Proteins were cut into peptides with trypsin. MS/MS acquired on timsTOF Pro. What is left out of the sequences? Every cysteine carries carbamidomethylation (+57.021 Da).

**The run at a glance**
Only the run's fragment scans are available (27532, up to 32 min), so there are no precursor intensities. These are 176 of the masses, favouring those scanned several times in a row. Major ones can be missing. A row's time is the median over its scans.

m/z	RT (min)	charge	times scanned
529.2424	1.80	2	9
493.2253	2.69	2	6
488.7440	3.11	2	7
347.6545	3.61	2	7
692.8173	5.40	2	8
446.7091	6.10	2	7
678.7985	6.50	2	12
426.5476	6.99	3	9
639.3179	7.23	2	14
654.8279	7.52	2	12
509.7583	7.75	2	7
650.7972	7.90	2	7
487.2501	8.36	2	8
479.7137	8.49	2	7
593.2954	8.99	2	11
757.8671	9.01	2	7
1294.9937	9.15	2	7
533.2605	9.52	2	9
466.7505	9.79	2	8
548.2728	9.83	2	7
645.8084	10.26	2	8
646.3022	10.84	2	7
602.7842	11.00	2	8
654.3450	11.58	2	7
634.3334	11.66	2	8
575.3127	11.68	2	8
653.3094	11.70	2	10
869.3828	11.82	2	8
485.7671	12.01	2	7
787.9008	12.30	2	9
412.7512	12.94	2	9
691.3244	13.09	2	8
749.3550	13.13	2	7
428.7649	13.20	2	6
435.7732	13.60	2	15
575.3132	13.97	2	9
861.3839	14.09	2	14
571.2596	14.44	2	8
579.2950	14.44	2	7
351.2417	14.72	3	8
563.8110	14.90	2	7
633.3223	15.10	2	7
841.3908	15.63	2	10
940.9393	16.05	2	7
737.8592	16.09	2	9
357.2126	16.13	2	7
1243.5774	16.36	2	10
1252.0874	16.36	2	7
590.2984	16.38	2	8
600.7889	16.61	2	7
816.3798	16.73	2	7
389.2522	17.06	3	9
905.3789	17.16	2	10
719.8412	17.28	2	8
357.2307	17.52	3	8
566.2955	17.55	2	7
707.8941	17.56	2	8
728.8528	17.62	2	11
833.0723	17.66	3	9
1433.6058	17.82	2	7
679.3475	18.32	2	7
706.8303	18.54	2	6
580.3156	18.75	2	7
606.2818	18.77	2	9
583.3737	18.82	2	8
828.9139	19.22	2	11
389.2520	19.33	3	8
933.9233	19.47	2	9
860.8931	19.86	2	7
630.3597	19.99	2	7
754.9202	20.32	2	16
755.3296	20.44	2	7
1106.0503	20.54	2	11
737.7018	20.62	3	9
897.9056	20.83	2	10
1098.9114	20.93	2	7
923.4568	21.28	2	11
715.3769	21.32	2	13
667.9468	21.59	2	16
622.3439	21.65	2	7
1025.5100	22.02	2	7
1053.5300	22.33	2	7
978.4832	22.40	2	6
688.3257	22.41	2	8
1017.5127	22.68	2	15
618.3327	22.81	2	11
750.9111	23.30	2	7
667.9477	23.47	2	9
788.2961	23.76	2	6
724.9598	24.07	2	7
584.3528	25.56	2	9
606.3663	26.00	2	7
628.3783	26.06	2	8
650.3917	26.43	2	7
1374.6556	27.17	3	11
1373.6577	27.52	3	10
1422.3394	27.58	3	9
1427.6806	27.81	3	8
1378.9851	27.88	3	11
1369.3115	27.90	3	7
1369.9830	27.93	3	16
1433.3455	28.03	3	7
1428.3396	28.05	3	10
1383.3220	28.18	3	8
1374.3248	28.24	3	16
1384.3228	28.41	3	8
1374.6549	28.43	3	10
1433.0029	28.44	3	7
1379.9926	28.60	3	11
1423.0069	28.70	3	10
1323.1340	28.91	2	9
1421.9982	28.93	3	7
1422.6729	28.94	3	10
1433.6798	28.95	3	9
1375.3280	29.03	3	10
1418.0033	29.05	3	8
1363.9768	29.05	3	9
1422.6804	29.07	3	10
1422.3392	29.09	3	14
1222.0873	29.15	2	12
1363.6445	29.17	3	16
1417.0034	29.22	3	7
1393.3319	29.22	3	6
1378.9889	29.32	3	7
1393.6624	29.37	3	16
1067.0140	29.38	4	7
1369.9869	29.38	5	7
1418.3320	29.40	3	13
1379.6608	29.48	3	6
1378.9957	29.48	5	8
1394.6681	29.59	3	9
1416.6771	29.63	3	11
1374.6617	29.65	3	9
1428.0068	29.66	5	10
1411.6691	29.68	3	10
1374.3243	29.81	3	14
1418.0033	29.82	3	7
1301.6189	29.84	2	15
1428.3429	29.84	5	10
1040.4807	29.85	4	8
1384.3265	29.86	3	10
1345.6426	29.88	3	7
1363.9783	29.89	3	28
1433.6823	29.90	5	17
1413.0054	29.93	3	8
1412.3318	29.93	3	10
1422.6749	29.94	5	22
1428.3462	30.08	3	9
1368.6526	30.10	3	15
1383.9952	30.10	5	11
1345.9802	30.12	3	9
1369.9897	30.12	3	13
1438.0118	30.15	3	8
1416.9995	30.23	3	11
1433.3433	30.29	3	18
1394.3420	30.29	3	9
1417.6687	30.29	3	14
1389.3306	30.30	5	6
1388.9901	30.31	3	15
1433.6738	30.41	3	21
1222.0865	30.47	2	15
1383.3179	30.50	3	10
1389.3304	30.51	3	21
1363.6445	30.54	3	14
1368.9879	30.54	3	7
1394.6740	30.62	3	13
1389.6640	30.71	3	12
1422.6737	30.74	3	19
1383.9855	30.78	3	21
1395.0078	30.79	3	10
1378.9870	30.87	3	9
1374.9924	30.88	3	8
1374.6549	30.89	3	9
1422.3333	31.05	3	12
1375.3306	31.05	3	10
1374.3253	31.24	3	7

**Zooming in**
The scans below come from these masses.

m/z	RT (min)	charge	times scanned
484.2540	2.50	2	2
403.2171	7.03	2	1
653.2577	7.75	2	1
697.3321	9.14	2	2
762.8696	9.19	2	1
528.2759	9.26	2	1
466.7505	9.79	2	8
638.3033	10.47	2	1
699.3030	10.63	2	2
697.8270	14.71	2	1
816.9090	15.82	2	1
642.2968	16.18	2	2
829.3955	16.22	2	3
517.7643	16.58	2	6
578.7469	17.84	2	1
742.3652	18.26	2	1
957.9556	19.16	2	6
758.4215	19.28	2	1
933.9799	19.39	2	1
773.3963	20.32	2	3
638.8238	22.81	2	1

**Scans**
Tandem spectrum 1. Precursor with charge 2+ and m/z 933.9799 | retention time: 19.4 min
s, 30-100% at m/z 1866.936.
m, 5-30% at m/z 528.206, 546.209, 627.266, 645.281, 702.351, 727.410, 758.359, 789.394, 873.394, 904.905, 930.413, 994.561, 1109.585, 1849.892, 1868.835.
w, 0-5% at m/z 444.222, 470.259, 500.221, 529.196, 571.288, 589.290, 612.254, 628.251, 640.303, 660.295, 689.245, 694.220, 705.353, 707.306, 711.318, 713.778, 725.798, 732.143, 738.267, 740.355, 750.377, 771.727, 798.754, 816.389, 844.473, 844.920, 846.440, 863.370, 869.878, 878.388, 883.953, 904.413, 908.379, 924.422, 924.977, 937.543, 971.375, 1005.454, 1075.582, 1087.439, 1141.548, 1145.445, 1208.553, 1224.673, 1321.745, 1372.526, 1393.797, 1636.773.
Assignments: 727.410: y7, 937.543: y9, 994.561: y10, 1109.585: y11, 1321.745: y13, 546.209: b6, 645.281: b7, 758.359: b8, 873.394: b9, 930.413: b10, 528.206: b6-H2O, 529.196: b6-NH3, 627.266: b7-H2O, 628.251: b7-NH3, 740.355: b8-H2O, 924.977: prec-H2O 2+, 1866.936: prec
Best hit: TSDNGAVIDGPLPLNGAQK [fairly high, 90%]

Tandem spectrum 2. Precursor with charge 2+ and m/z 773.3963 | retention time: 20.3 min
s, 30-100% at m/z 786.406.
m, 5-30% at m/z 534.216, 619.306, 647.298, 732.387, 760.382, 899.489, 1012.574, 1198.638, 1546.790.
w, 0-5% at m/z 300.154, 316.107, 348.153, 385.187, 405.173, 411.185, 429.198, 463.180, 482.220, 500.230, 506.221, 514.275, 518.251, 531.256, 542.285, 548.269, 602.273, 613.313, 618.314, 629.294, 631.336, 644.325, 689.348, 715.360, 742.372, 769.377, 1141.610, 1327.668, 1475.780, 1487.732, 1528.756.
Assignments: 618.314: y5, 689.348: y6, 786.406: y7, 899.489: y8, 1012.574: y9, 1141.610: y10, 1198.638: y11, 1327.668: y12, 348.153: b3, 405.173: b4, 534.216: b5, 647.298: b6, 760.382: b7, 769.377: y7-NH3, 385.187: y7-NH3 2+, 629.294: b6-H2O, 742.372: b7-H2O, 506.221: a5, 619.306: a6, 732.387: a7, 300.154: int(GEL), 429.198: int(EGEL), 463.180: int(FEGE)
Best hit: AFEGELIPASQIDR [high, 99%]

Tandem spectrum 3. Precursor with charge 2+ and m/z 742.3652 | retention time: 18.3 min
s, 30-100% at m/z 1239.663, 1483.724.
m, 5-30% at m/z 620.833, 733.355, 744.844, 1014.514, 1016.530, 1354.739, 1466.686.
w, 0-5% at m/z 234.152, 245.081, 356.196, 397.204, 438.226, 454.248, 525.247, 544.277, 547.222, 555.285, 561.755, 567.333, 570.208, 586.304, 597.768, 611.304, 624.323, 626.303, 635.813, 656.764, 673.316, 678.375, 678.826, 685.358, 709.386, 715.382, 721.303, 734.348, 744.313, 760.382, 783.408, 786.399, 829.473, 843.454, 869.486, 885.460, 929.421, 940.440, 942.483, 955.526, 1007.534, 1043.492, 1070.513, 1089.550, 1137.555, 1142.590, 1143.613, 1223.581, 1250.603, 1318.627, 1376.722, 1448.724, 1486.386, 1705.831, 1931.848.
Assignments: 397.204: y3, 544.277: y4, 673.316: y5, 786.399: y6, 885.460: y7, 1014.514: y8, 1142.590: y9, 1239.663: y10, 245.081: b2, 1250.603: b10, 1070.513: b9-NH3, 733.355: prec-H2O 2+, 1483.724: prec
Best hit: EDPKEVIEFYSK [high, 99%]

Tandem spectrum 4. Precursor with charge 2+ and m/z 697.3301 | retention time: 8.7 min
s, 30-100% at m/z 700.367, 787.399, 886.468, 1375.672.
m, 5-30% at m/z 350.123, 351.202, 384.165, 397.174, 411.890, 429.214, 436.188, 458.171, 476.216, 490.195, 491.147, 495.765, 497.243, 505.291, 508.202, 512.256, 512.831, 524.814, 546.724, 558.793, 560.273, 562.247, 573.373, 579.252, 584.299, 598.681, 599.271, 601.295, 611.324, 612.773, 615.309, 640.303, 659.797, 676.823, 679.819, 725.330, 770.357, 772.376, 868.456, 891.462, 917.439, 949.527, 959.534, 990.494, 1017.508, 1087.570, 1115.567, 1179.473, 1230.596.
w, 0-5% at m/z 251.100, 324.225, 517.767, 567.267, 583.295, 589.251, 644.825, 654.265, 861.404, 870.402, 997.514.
Assignments: 601.295: y5, 700.367: y6, 787.399: y7, 886.468: y8, 1115.567: y10, 1230.596: y11, 508.202: b4, 497.243: y4-NH3, 583.295: y5-H2O, 868.456: y8-H2O, 490.195: b4-H2O, 589.251: b5-H2O, 251.100: a2
Best hit: YDTQVSVSHTTR [high, 99%]

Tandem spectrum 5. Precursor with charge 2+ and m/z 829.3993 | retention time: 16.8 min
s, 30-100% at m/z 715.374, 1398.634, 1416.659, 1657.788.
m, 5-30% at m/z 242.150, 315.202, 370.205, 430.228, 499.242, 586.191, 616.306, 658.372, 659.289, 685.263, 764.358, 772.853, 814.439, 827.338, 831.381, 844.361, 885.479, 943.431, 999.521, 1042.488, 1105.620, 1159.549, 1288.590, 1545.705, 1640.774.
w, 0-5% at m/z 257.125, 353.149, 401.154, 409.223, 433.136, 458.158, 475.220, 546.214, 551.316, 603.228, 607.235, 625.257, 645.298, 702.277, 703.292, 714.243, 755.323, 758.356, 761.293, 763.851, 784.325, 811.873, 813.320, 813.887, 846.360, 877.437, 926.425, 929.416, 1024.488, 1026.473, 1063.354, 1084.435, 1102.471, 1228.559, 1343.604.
Assignments: 315.202: y3, 430.228: y4, 616.306: y5, 715.374: y6, 814.439: y7, 885.479: y8, 999.521: y9, 1159.549: y10, 1288.590: y11, 1416.659: y12, 772.853: y13 2+, 242.150: b2, 370.205: b3, 499.242: b4, 659.289: b5, 844.361: b7, 943.431: b8, 1042.488: b9, 1228.559: b10, 1343.604: b11, 1398.634: y12-H2O, 763.851: y13-H2O 2+, 764.358: y13-NH3 2+, 755.323: b6-H2O, 827.338: b7-NH3, 1024.488: b9-H2O, 1657.788: prec, 257.125: int(QQ)
Best hit: LQQECNAVVWDPAK [high, 99%]

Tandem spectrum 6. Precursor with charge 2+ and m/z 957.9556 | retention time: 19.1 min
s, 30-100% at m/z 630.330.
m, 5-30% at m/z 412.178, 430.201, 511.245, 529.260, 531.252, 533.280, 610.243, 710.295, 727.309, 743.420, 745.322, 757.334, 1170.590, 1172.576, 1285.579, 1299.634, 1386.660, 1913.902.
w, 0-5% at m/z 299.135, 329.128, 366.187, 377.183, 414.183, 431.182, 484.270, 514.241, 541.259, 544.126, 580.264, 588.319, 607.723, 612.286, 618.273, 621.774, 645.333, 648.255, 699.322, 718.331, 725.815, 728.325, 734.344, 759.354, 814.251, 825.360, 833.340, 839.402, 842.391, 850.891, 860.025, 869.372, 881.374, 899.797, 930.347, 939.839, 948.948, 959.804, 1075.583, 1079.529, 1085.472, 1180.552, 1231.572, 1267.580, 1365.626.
Assignments: 533.280: y5, 630.330: y6, 743.420: y7, 1170.590: y11, 1299.634: y12, 1386.660: y13, 430.201: b4, 529.260: b5, 745.322: b7, 842.391: b8, 1285.579: b12, 412.178: b4-H2O, 511.245: b5-H2O, 825.360: b8-NH3, 1267.580: b12-H2O, 1365.626: b13-NH3, 948.948: prec-H2O 2+, 541.259: int(PDSQI)
Best hit: DVNTVSEPDSQIPPGFRG [fairly high, 90%]

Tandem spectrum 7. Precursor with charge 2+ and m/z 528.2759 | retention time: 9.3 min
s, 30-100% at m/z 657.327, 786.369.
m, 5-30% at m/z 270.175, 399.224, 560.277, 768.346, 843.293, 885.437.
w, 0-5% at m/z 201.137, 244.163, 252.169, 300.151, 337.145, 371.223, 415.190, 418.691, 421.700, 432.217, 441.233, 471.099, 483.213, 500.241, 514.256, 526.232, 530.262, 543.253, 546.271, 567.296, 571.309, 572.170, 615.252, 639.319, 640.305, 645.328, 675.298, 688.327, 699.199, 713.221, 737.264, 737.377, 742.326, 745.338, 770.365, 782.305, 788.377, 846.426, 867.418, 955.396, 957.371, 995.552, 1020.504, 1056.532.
Assignments: 432.217: y3, 560.277: y4, 657.327: y5, 786.369: y6, 885.437: y7, 399.224: b4, 415.190: y3-NH3, 543.253: y4-NH3, 639.319: y5-H2O, 640.305: y5-NH3, 867.418: y7-H2O, 252.169: b3-H2O, 483.213: int(EPQQ)
Best hit: GLVEPQQER [high, 99%]

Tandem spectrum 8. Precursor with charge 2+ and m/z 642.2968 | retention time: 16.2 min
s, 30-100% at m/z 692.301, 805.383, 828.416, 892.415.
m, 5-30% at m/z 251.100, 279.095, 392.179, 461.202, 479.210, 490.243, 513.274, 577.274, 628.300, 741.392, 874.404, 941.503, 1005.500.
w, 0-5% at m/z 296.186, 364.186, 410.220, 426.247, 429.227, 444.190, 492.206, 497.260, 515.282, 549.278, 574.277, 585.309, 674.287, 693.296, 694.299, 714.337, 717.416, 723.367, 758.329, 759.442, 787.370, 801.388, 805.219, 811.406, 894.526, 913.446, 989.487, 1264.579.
Assignments: 490.243: y4, 577.274: y5, 692.301: y6, 805.383: y7, 892.415: y8, 1005.500: y9, 279.095: b2, 392.179: b3, 479.210: b4, 426.247: y4-CH4SO, 513.274: y5-CH4SO, 628.300: y6-CH4SO, 674.287: y6-H2O, 787.370: y7-H2O, 828.416: y8-CH4SO, 874.404: y8-H2O, 941.503: y9-CH4SO, 461.202: b4-H2O, 251.100: a2, 364.186: a3
Best hit: DYISIDSPM[Oxidation]AR [high, 99%]

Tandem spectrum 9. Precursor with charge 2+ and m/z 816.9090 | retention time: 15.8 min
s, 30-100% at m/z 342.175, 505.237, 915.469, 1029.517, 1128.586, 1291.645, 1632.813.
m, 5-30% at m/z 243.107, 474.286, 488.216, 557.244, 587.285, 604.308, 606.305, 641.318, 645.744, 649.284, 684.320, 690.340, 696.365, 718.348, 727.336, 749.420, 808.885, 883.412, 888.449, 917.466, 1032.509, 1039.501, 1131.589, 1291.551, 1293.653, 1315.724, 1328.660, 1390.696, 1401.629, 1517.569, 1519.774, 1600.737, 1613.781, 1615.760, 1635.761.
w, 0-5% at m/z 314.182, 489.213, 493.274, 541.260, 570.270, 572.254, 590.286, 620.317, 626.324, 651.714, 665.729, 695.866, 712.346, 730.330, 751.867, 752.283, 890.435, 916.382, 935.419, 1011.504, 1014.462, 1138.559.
Assignments: 474.286: y4, 915.469: y8, 1029.517: y9, 1128.586: y10, 1291.645: y11, 1390.696: y12, 695.866: y12 2+, 243.107: b2, 342.175: b3, 505.237: b4, 604.308: b5, 718.348: b6, 1011.504: y9-H2O, 488.216: b4-NH3, 587.285: b5-NH3, 314.182: a3, 1632.813: prec, 541.260: int(PTNEV)
Best hit: NQVYVNPTNEVIDK [fairly high, 90%]

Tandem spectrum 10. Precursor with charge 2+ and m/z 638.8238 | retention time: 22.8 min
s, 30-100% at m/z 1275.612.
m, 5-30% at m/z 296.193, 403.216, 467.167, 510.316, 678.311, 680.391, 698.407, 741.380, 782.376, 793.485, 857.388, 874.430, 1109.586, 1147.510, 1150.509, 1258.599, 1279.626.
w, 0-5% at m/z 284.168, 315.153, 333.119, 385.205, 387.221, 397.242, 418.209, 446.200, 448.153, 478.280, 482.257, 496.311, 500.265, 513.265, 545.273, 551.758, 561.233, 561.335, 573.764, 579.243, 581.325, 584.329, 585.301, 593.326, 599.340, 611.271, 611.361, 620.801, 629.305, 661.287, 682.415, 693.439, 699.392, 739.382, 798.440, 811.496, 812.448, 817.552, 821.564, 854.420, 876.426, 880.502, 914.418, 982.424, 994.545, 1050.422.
Assignments: 579.243: y5, 678.311: y6, 874.430: y8, 403.216: b4, 500.265: b5, 599.340: b6, 698.407: b7, 811.496: b8, 448.153: y4-H2O, 561.233: y5-H2O, 661.287: y6-NH3, 385.205: b4-H2O, 482.257: b5-H2O, 581.325: b6-H2O, 680.391: b7-H2O, 793.485: b8-H2O, 880.502: b9-H2O, 994.545: b10-H2O, 333.119: int(SNM), 397.242: int(TPVV), 496.311: int(PVVIS)
Best hit: STLTPVVISNMD [fairly high, 90%]

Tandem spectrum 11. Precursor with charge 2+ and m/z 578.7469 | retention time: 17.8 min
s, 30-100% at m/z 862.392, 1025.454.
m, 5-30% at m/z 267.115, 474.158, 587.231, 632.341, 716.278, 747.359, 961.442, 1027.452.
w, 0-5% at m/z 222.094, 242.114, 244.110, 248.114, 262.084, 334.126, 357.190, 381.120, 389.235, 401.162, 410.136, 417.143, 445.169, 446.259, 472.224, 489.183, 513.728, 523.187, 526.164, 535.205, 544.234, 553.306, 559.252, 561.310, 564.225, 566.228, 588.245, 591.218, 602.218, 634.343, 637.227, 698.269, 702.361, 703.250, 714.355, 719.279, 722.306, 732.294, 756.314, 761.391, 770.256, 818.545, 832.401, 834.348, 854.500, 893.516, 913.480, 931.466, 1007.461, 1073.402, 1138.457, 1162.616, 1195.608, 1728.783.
Assignments: 389.235: y3, 446.259: y4, 632.341: y5, 747.359: y6, 862.392: y7, 1025.454: y8, 410.136: b3, 267.115: a2, 357.190: int(WGL), 474.158: int(DDWG)
Best hit: MYDDWGLEK [high, 99%]

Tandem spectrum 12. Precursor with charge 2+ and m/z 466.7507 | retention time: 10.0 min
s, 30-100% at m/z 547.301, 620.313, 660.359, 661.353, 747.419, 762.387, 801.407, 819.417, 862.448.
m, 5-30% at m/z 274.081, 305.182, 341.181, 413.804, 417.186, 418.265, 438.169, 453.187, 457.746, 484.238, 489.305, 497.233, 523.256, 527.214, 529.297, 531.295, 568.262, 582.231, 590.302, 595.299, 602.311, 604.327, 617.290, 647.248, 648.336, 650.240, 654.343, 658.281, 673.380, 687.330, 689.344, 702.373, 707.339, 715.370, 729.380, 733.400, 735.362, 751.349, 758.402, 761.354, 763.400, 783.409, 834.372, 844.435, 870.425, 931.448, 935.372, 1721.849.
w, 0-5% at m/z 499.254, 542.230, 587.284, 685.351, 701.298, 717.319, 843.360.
Assignments: 305.182: y3, 418.265: y4, 489.305: y5, 604.327: y6, 661.353: y7, 762.387: y8, 819.417: y9, 801.407: y9-H2O, 497.233: b6-H2O, 457.746: prec-H2O 2+
Best hit: LGTGDALASK [high, 99%]

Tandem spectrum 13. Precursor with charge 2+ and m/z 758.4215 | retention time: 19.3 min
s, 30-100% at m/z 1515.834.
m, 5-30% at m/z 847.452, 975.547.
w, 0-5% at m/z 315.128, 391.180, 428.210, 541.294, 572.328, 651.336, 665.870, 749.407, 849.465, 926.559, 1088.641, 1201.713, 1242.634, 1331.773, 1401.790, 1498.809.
Assignments: 391.180: y3, 651.336: y5, 847.452: y7, 975.547: y8, 1201.713: y10, 1401.790: y12, 315.128: b3, 428.210: b4, 541.294: b5, 1515.834: prec
Best hit: NAEIIKPVFLDEK [high, 99%]

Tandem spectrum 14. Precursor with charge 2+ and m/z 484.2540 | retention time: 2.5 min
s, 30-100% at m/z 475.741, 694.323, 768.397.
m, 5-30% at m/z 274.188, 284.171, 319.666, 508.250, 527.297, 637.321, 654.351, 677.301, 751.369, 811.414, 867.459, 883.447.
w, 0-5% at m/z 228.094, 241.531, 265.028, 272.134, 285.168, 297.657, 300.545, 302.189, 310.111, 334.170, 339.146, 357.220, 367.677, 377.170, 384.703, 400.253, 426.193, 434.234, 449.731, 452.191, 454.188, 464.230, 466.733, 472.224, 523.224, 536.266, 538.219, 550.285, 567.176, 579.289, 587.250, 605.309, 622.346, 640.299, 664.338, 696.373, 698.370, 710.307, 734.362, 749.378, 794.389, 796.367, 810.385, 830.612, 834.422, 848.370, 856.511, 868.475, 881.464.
Assignments: 274.188: y2, 696.373: y6, 811.414: y7, 272.134: b2, 579.289: b5, 694.323: b6, 508.250: y4-H2O, 794.389: y7-NH3, 677.301: b6-NH3, 339.146: b6-NH3 2+, 357.220: a3, 475.741: prec-NH3 2+, 310.111: int(GHD)
Best hit: RDLGHDVR [medium, 80%]

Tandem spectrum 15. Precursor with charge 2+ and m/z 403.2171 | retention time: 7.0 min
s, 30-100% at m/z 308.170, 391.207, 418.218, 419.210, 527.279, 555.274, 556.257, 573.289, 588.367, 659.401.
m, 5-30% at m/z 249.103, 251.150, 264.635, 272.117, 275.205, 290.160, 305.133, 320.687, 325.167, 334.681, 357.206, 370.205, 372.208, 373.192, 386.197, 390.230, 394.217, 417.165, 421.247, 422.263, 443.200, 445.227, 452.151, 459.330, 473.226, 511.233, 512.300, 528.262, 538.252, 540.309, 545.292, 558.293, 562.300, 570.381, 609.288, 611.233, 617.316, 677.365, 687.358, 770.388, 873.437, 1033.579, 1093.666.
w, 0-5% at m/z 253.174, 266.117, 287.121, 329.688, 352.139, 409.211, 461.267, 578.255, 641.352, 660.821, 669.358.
Assignments: 370.205: y3, 540.309: y5, 677.365: y6, 573.289: b5, 249.103: b2-NH3, 305.133: b3-H2O, 418.218: b4-H2O, 419.210: b4-NH3, 555.274: b5-H2O, 556.257: b5-NH3, 669.358: b6-NH3, 334.681: b6-H2O 2+, 545.292: a5, 394.217: prec-H2O 2+, 308.170: int(HGI), 445.227: int(HGIH)
Best hit: QHGIHIT [fairly high, 90%]

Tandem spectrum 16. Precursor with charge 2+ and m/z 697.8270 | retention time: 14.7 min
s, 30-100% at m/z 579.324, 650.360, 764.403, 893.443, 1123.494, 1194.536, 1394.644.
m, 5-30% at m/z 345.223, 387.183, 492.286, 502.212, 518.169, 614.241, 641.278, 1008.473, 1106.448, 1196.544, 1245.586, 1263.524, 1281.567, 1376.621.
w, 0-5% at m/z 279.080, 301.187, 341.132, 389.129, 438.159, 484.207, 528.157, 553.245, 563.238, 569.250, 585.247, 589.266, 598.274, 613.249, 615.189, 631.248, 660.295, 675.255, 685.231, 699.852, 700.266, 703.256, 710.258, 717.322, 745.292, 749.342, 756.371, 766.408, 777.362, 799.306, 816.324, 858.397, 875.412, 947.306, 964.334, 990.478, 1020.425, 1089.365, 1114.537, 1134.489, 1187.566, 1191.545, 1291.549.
Assignments: 345.223: y3, 492.286: y4, 579.324: y5, 650.360: y6, 764.403: y7, 893.443: y8, 1008.473: y9, 1123.494: y10, 1194.536: y11, 1281.567: y12, 641.278: y12 2+, 387.183: b4, 502.212: b5, 631.248: b6, 745.292: b7, 816.324: b8, 990.478: y9-H2O, 553.245: y10-H2O 2+, 589.266: y11-NH3 2+, 484.207: b5-H2O, 613.249: b6-H2O, 799.306: b8-NH3, 1394.644: prec, 389.129: int(SADD)
Best hit: LSADDENASFAVR [high, 99%]

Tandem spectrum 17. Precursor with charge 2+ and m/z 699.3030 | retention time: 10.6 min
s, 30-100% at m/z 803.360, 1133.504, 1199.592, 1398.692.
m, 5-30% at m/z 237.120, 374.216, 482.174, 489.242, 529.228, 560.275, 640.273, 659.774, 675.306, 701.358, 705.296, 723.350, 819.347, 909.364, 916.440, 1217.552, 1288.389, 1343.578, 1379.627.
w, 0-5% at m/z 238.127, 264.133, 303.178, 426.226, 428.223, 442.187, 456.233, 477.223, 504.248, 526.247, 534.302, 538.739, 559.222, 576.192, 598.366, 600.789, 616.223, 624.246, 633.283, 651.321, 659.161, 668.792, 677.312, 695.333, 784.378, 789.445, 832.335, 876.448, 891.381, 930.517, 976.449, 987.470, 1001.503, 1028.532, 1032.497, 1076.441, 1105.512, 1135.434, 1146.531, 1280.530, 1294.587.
Assignments: 303.178: y2, 374.216: y3, 489.242: y4, 560.275: y5, 675.306: y6, 803.360: y7, 916.440: y8, 538.739: y9 2+, 1133.504: y10, 482.174: b4, 909.364: b8, 640.273: y11-NH3 2+, 705.296: b6-H2O, 891.381: b8-H2O, 237.120: a2
Best hit: TYGCIQDADAQR [high, 99%]

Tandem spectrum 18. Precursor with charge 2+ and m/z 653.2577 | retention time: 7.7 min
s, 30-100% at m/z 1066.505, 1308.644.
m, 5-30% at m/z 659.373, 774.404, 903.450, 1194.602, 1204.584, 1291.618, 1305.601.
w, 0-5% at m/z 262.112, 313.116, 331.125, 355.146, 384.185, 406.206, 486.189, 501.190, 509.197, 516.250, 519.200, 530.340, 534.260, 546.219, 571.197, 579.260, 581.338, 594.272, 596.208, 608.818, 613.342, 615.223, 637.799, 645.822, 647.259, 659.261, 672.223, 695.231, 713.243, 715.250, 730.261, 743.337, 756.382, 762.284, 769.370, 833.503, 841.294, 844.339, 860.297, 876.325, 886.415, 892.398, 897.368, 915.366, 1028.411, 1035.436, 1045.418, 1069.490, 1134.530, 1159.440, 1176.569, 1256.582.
Assignments: 519.200: y5, 647.259: y6, 762.284: y7, 876.325: y8, 331.125: b4, 659.261: b7, 844.339: b9, 915.366: b10, 1159.440: b12, 501.190: y5-H2O, 313.116: b4-H2O, 897.368: b10-H2O
Best hit: GGESVNDQGAEDQ [fairly high, 90%]

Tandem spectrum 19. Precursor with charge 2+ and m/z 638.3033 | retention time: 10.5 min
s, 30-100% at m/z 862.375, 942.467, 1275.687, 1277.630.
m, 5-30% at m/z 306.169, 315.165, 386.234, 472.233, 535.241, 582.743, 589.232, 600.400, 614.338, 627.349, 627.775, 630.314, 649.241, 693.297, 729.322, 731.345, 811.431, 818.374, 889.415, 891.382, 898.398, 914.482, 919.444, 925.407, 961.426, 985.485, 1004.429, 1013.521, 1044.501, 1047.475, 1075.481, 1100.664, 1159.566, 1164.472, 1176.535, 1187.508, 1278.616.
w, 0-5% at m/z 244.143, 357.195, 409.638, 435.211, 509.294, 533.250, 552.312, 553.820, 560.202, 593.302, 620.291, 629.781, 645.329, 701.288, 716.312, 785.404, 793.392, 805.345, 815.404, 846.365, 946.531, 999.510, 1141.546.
Assignments: 649.241: y6, 805.345: y7, 862.375: y8, 961.426: y9, 1075.481: y10, 1176.535: y11, 315.165: b3, 627.349: b6, 811.431: b8, 942.467: b9, 1013.521: b10, 914.482: a9, 629.781: prec-NH3 2+, 472.233: int(RPSM)
Best hit: VTNVGRPSMAED [high, 99%]

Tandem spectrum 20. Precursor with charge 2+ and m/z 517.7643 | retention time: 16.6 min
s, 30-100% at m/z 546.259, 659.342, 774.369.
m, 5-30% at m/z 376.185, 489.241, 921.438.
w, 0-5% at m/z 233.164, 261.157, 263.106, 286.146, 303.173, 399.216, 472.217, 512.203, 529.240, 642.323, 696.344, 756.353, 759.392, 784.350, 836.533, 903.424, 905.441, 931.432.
Assignments: 303.173: y2, 489.241: y4, 546.259: y5, 659.342: y6, 774.369: y7, 921.438: y8, 261.157: b2, 376.185: b3, 286.146: y2-NH3, 472.217: y4-NH3, 529.240: y5-NH3, 642.323: y6-NH3, 756.353: y7-H2O, 903.424: y8-H2O, 233.164: a2
Best hit: LFDLGGEQR [high, 99%]

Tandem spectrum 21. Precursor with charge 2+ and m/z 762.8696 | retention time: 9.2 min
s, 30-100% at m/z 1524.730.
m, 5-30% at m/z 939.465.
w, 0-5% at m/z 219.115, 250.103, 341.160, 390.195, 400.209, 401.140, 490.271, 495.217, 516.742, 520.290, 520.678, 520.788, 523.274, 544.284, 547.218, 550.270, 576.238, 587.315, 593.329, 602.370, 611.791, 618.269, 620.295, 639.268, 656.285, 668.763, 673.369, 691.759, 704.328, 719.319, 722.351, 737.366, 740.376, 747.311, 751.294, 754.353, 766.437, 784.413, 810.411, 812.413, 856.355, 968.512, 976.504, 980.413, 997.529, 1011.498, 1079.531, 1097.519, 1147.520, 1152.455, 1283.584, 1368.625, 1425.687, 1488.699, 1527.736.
Assignments: 673.369: y6, 810.411: y7, 939.465: y8, 1097.519: y10, 1425.687: y13, 1079.531: y10-H2O, 704.328: y13-H2O 2+, 754.353: prec-NH3 2+
Best hit: VNDVSAEHEQALGR [medium, 70%]

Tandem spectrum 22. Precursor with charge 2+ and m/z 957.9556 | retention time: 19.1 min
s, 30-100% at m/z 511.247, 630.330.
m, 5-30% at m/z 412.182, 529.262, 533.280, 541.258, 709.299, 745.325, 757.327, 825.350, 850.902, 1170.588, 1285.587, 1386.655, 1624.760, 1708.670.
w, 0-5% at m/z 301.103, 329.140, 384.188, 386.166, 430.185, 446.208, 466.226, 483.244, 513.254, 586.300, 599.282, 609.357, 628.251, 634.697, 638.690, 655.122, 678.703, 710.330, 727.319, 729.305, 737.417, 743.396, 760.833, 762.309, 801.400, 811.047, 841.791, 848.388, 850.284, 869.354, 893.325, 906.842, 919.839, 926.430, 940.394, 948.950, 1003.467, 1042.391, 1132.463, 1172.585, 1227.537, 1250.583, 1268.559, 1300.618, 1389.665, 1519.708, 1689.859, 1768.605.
Same precursor as scan 6 and at about the same time. Recurring here: scan 6's b5, b7, b12, y5, y6, y11 and y13.
Assignments: 533.280: y5, 630.330: y6, 1170.588: y11, 1386.655: y13, 850.902: y16 2+, 329.140: b3, 430.185: b4, 529.262: b5, 745.325: b7, 1285.587: b12, 412.182: b4-H2O, 511.247: b5-H2O, 727.319: b7-H2O, 825.350: b8-NH3, 940.394: b9-NH3, 1268.559: b12-NH3, 1519.708: b15-NH3, 948.950: prec-H2O 2+, 541.258: int(PDSQI)
Best hit: DVNTVSEPDSQIPPGFRG [fairly high, 90%]

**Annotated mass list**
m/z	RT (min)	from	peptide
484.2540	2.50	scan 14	RDLGHDVR (uncertain)
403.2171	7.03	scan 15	QHGIHIT
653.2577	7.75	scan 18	GGESVNDQGAEDQ
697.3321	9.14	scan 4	YDTQVSVSHTTR
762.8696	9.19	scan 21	VNDVSAEHEQALGR (uncertain)
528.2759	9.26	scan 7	GLVEPQQER
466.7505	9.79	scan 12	LGTGDALASK
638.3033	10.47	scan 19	VTNVGRPSMAED
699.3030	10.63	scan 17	TYGCIQDADAQR
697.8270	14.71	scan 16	LSADDENASFAVR
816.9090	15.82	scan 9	NQVYVNPTNEVIDK
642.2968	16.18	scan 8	DYISIDSPM[Oxidation]AR
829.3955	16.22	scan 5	LQQECNAVVWDPAK
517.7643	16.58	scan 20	LFDLGGEQR
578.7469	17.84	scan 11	MYDDWGLEK
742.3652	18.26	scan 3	EDPKEVIEFYSK
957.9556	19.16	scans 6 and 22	DVNTVSEPDSQIPPGFRG
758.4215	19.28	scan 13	NAEIIKPVFLDEK
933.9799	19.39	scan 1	TSDNGAVIDGPLPLNGAQK
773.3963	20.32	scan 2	AFEGELIPASQIDR
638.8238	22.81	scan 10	STLTPVVISNMD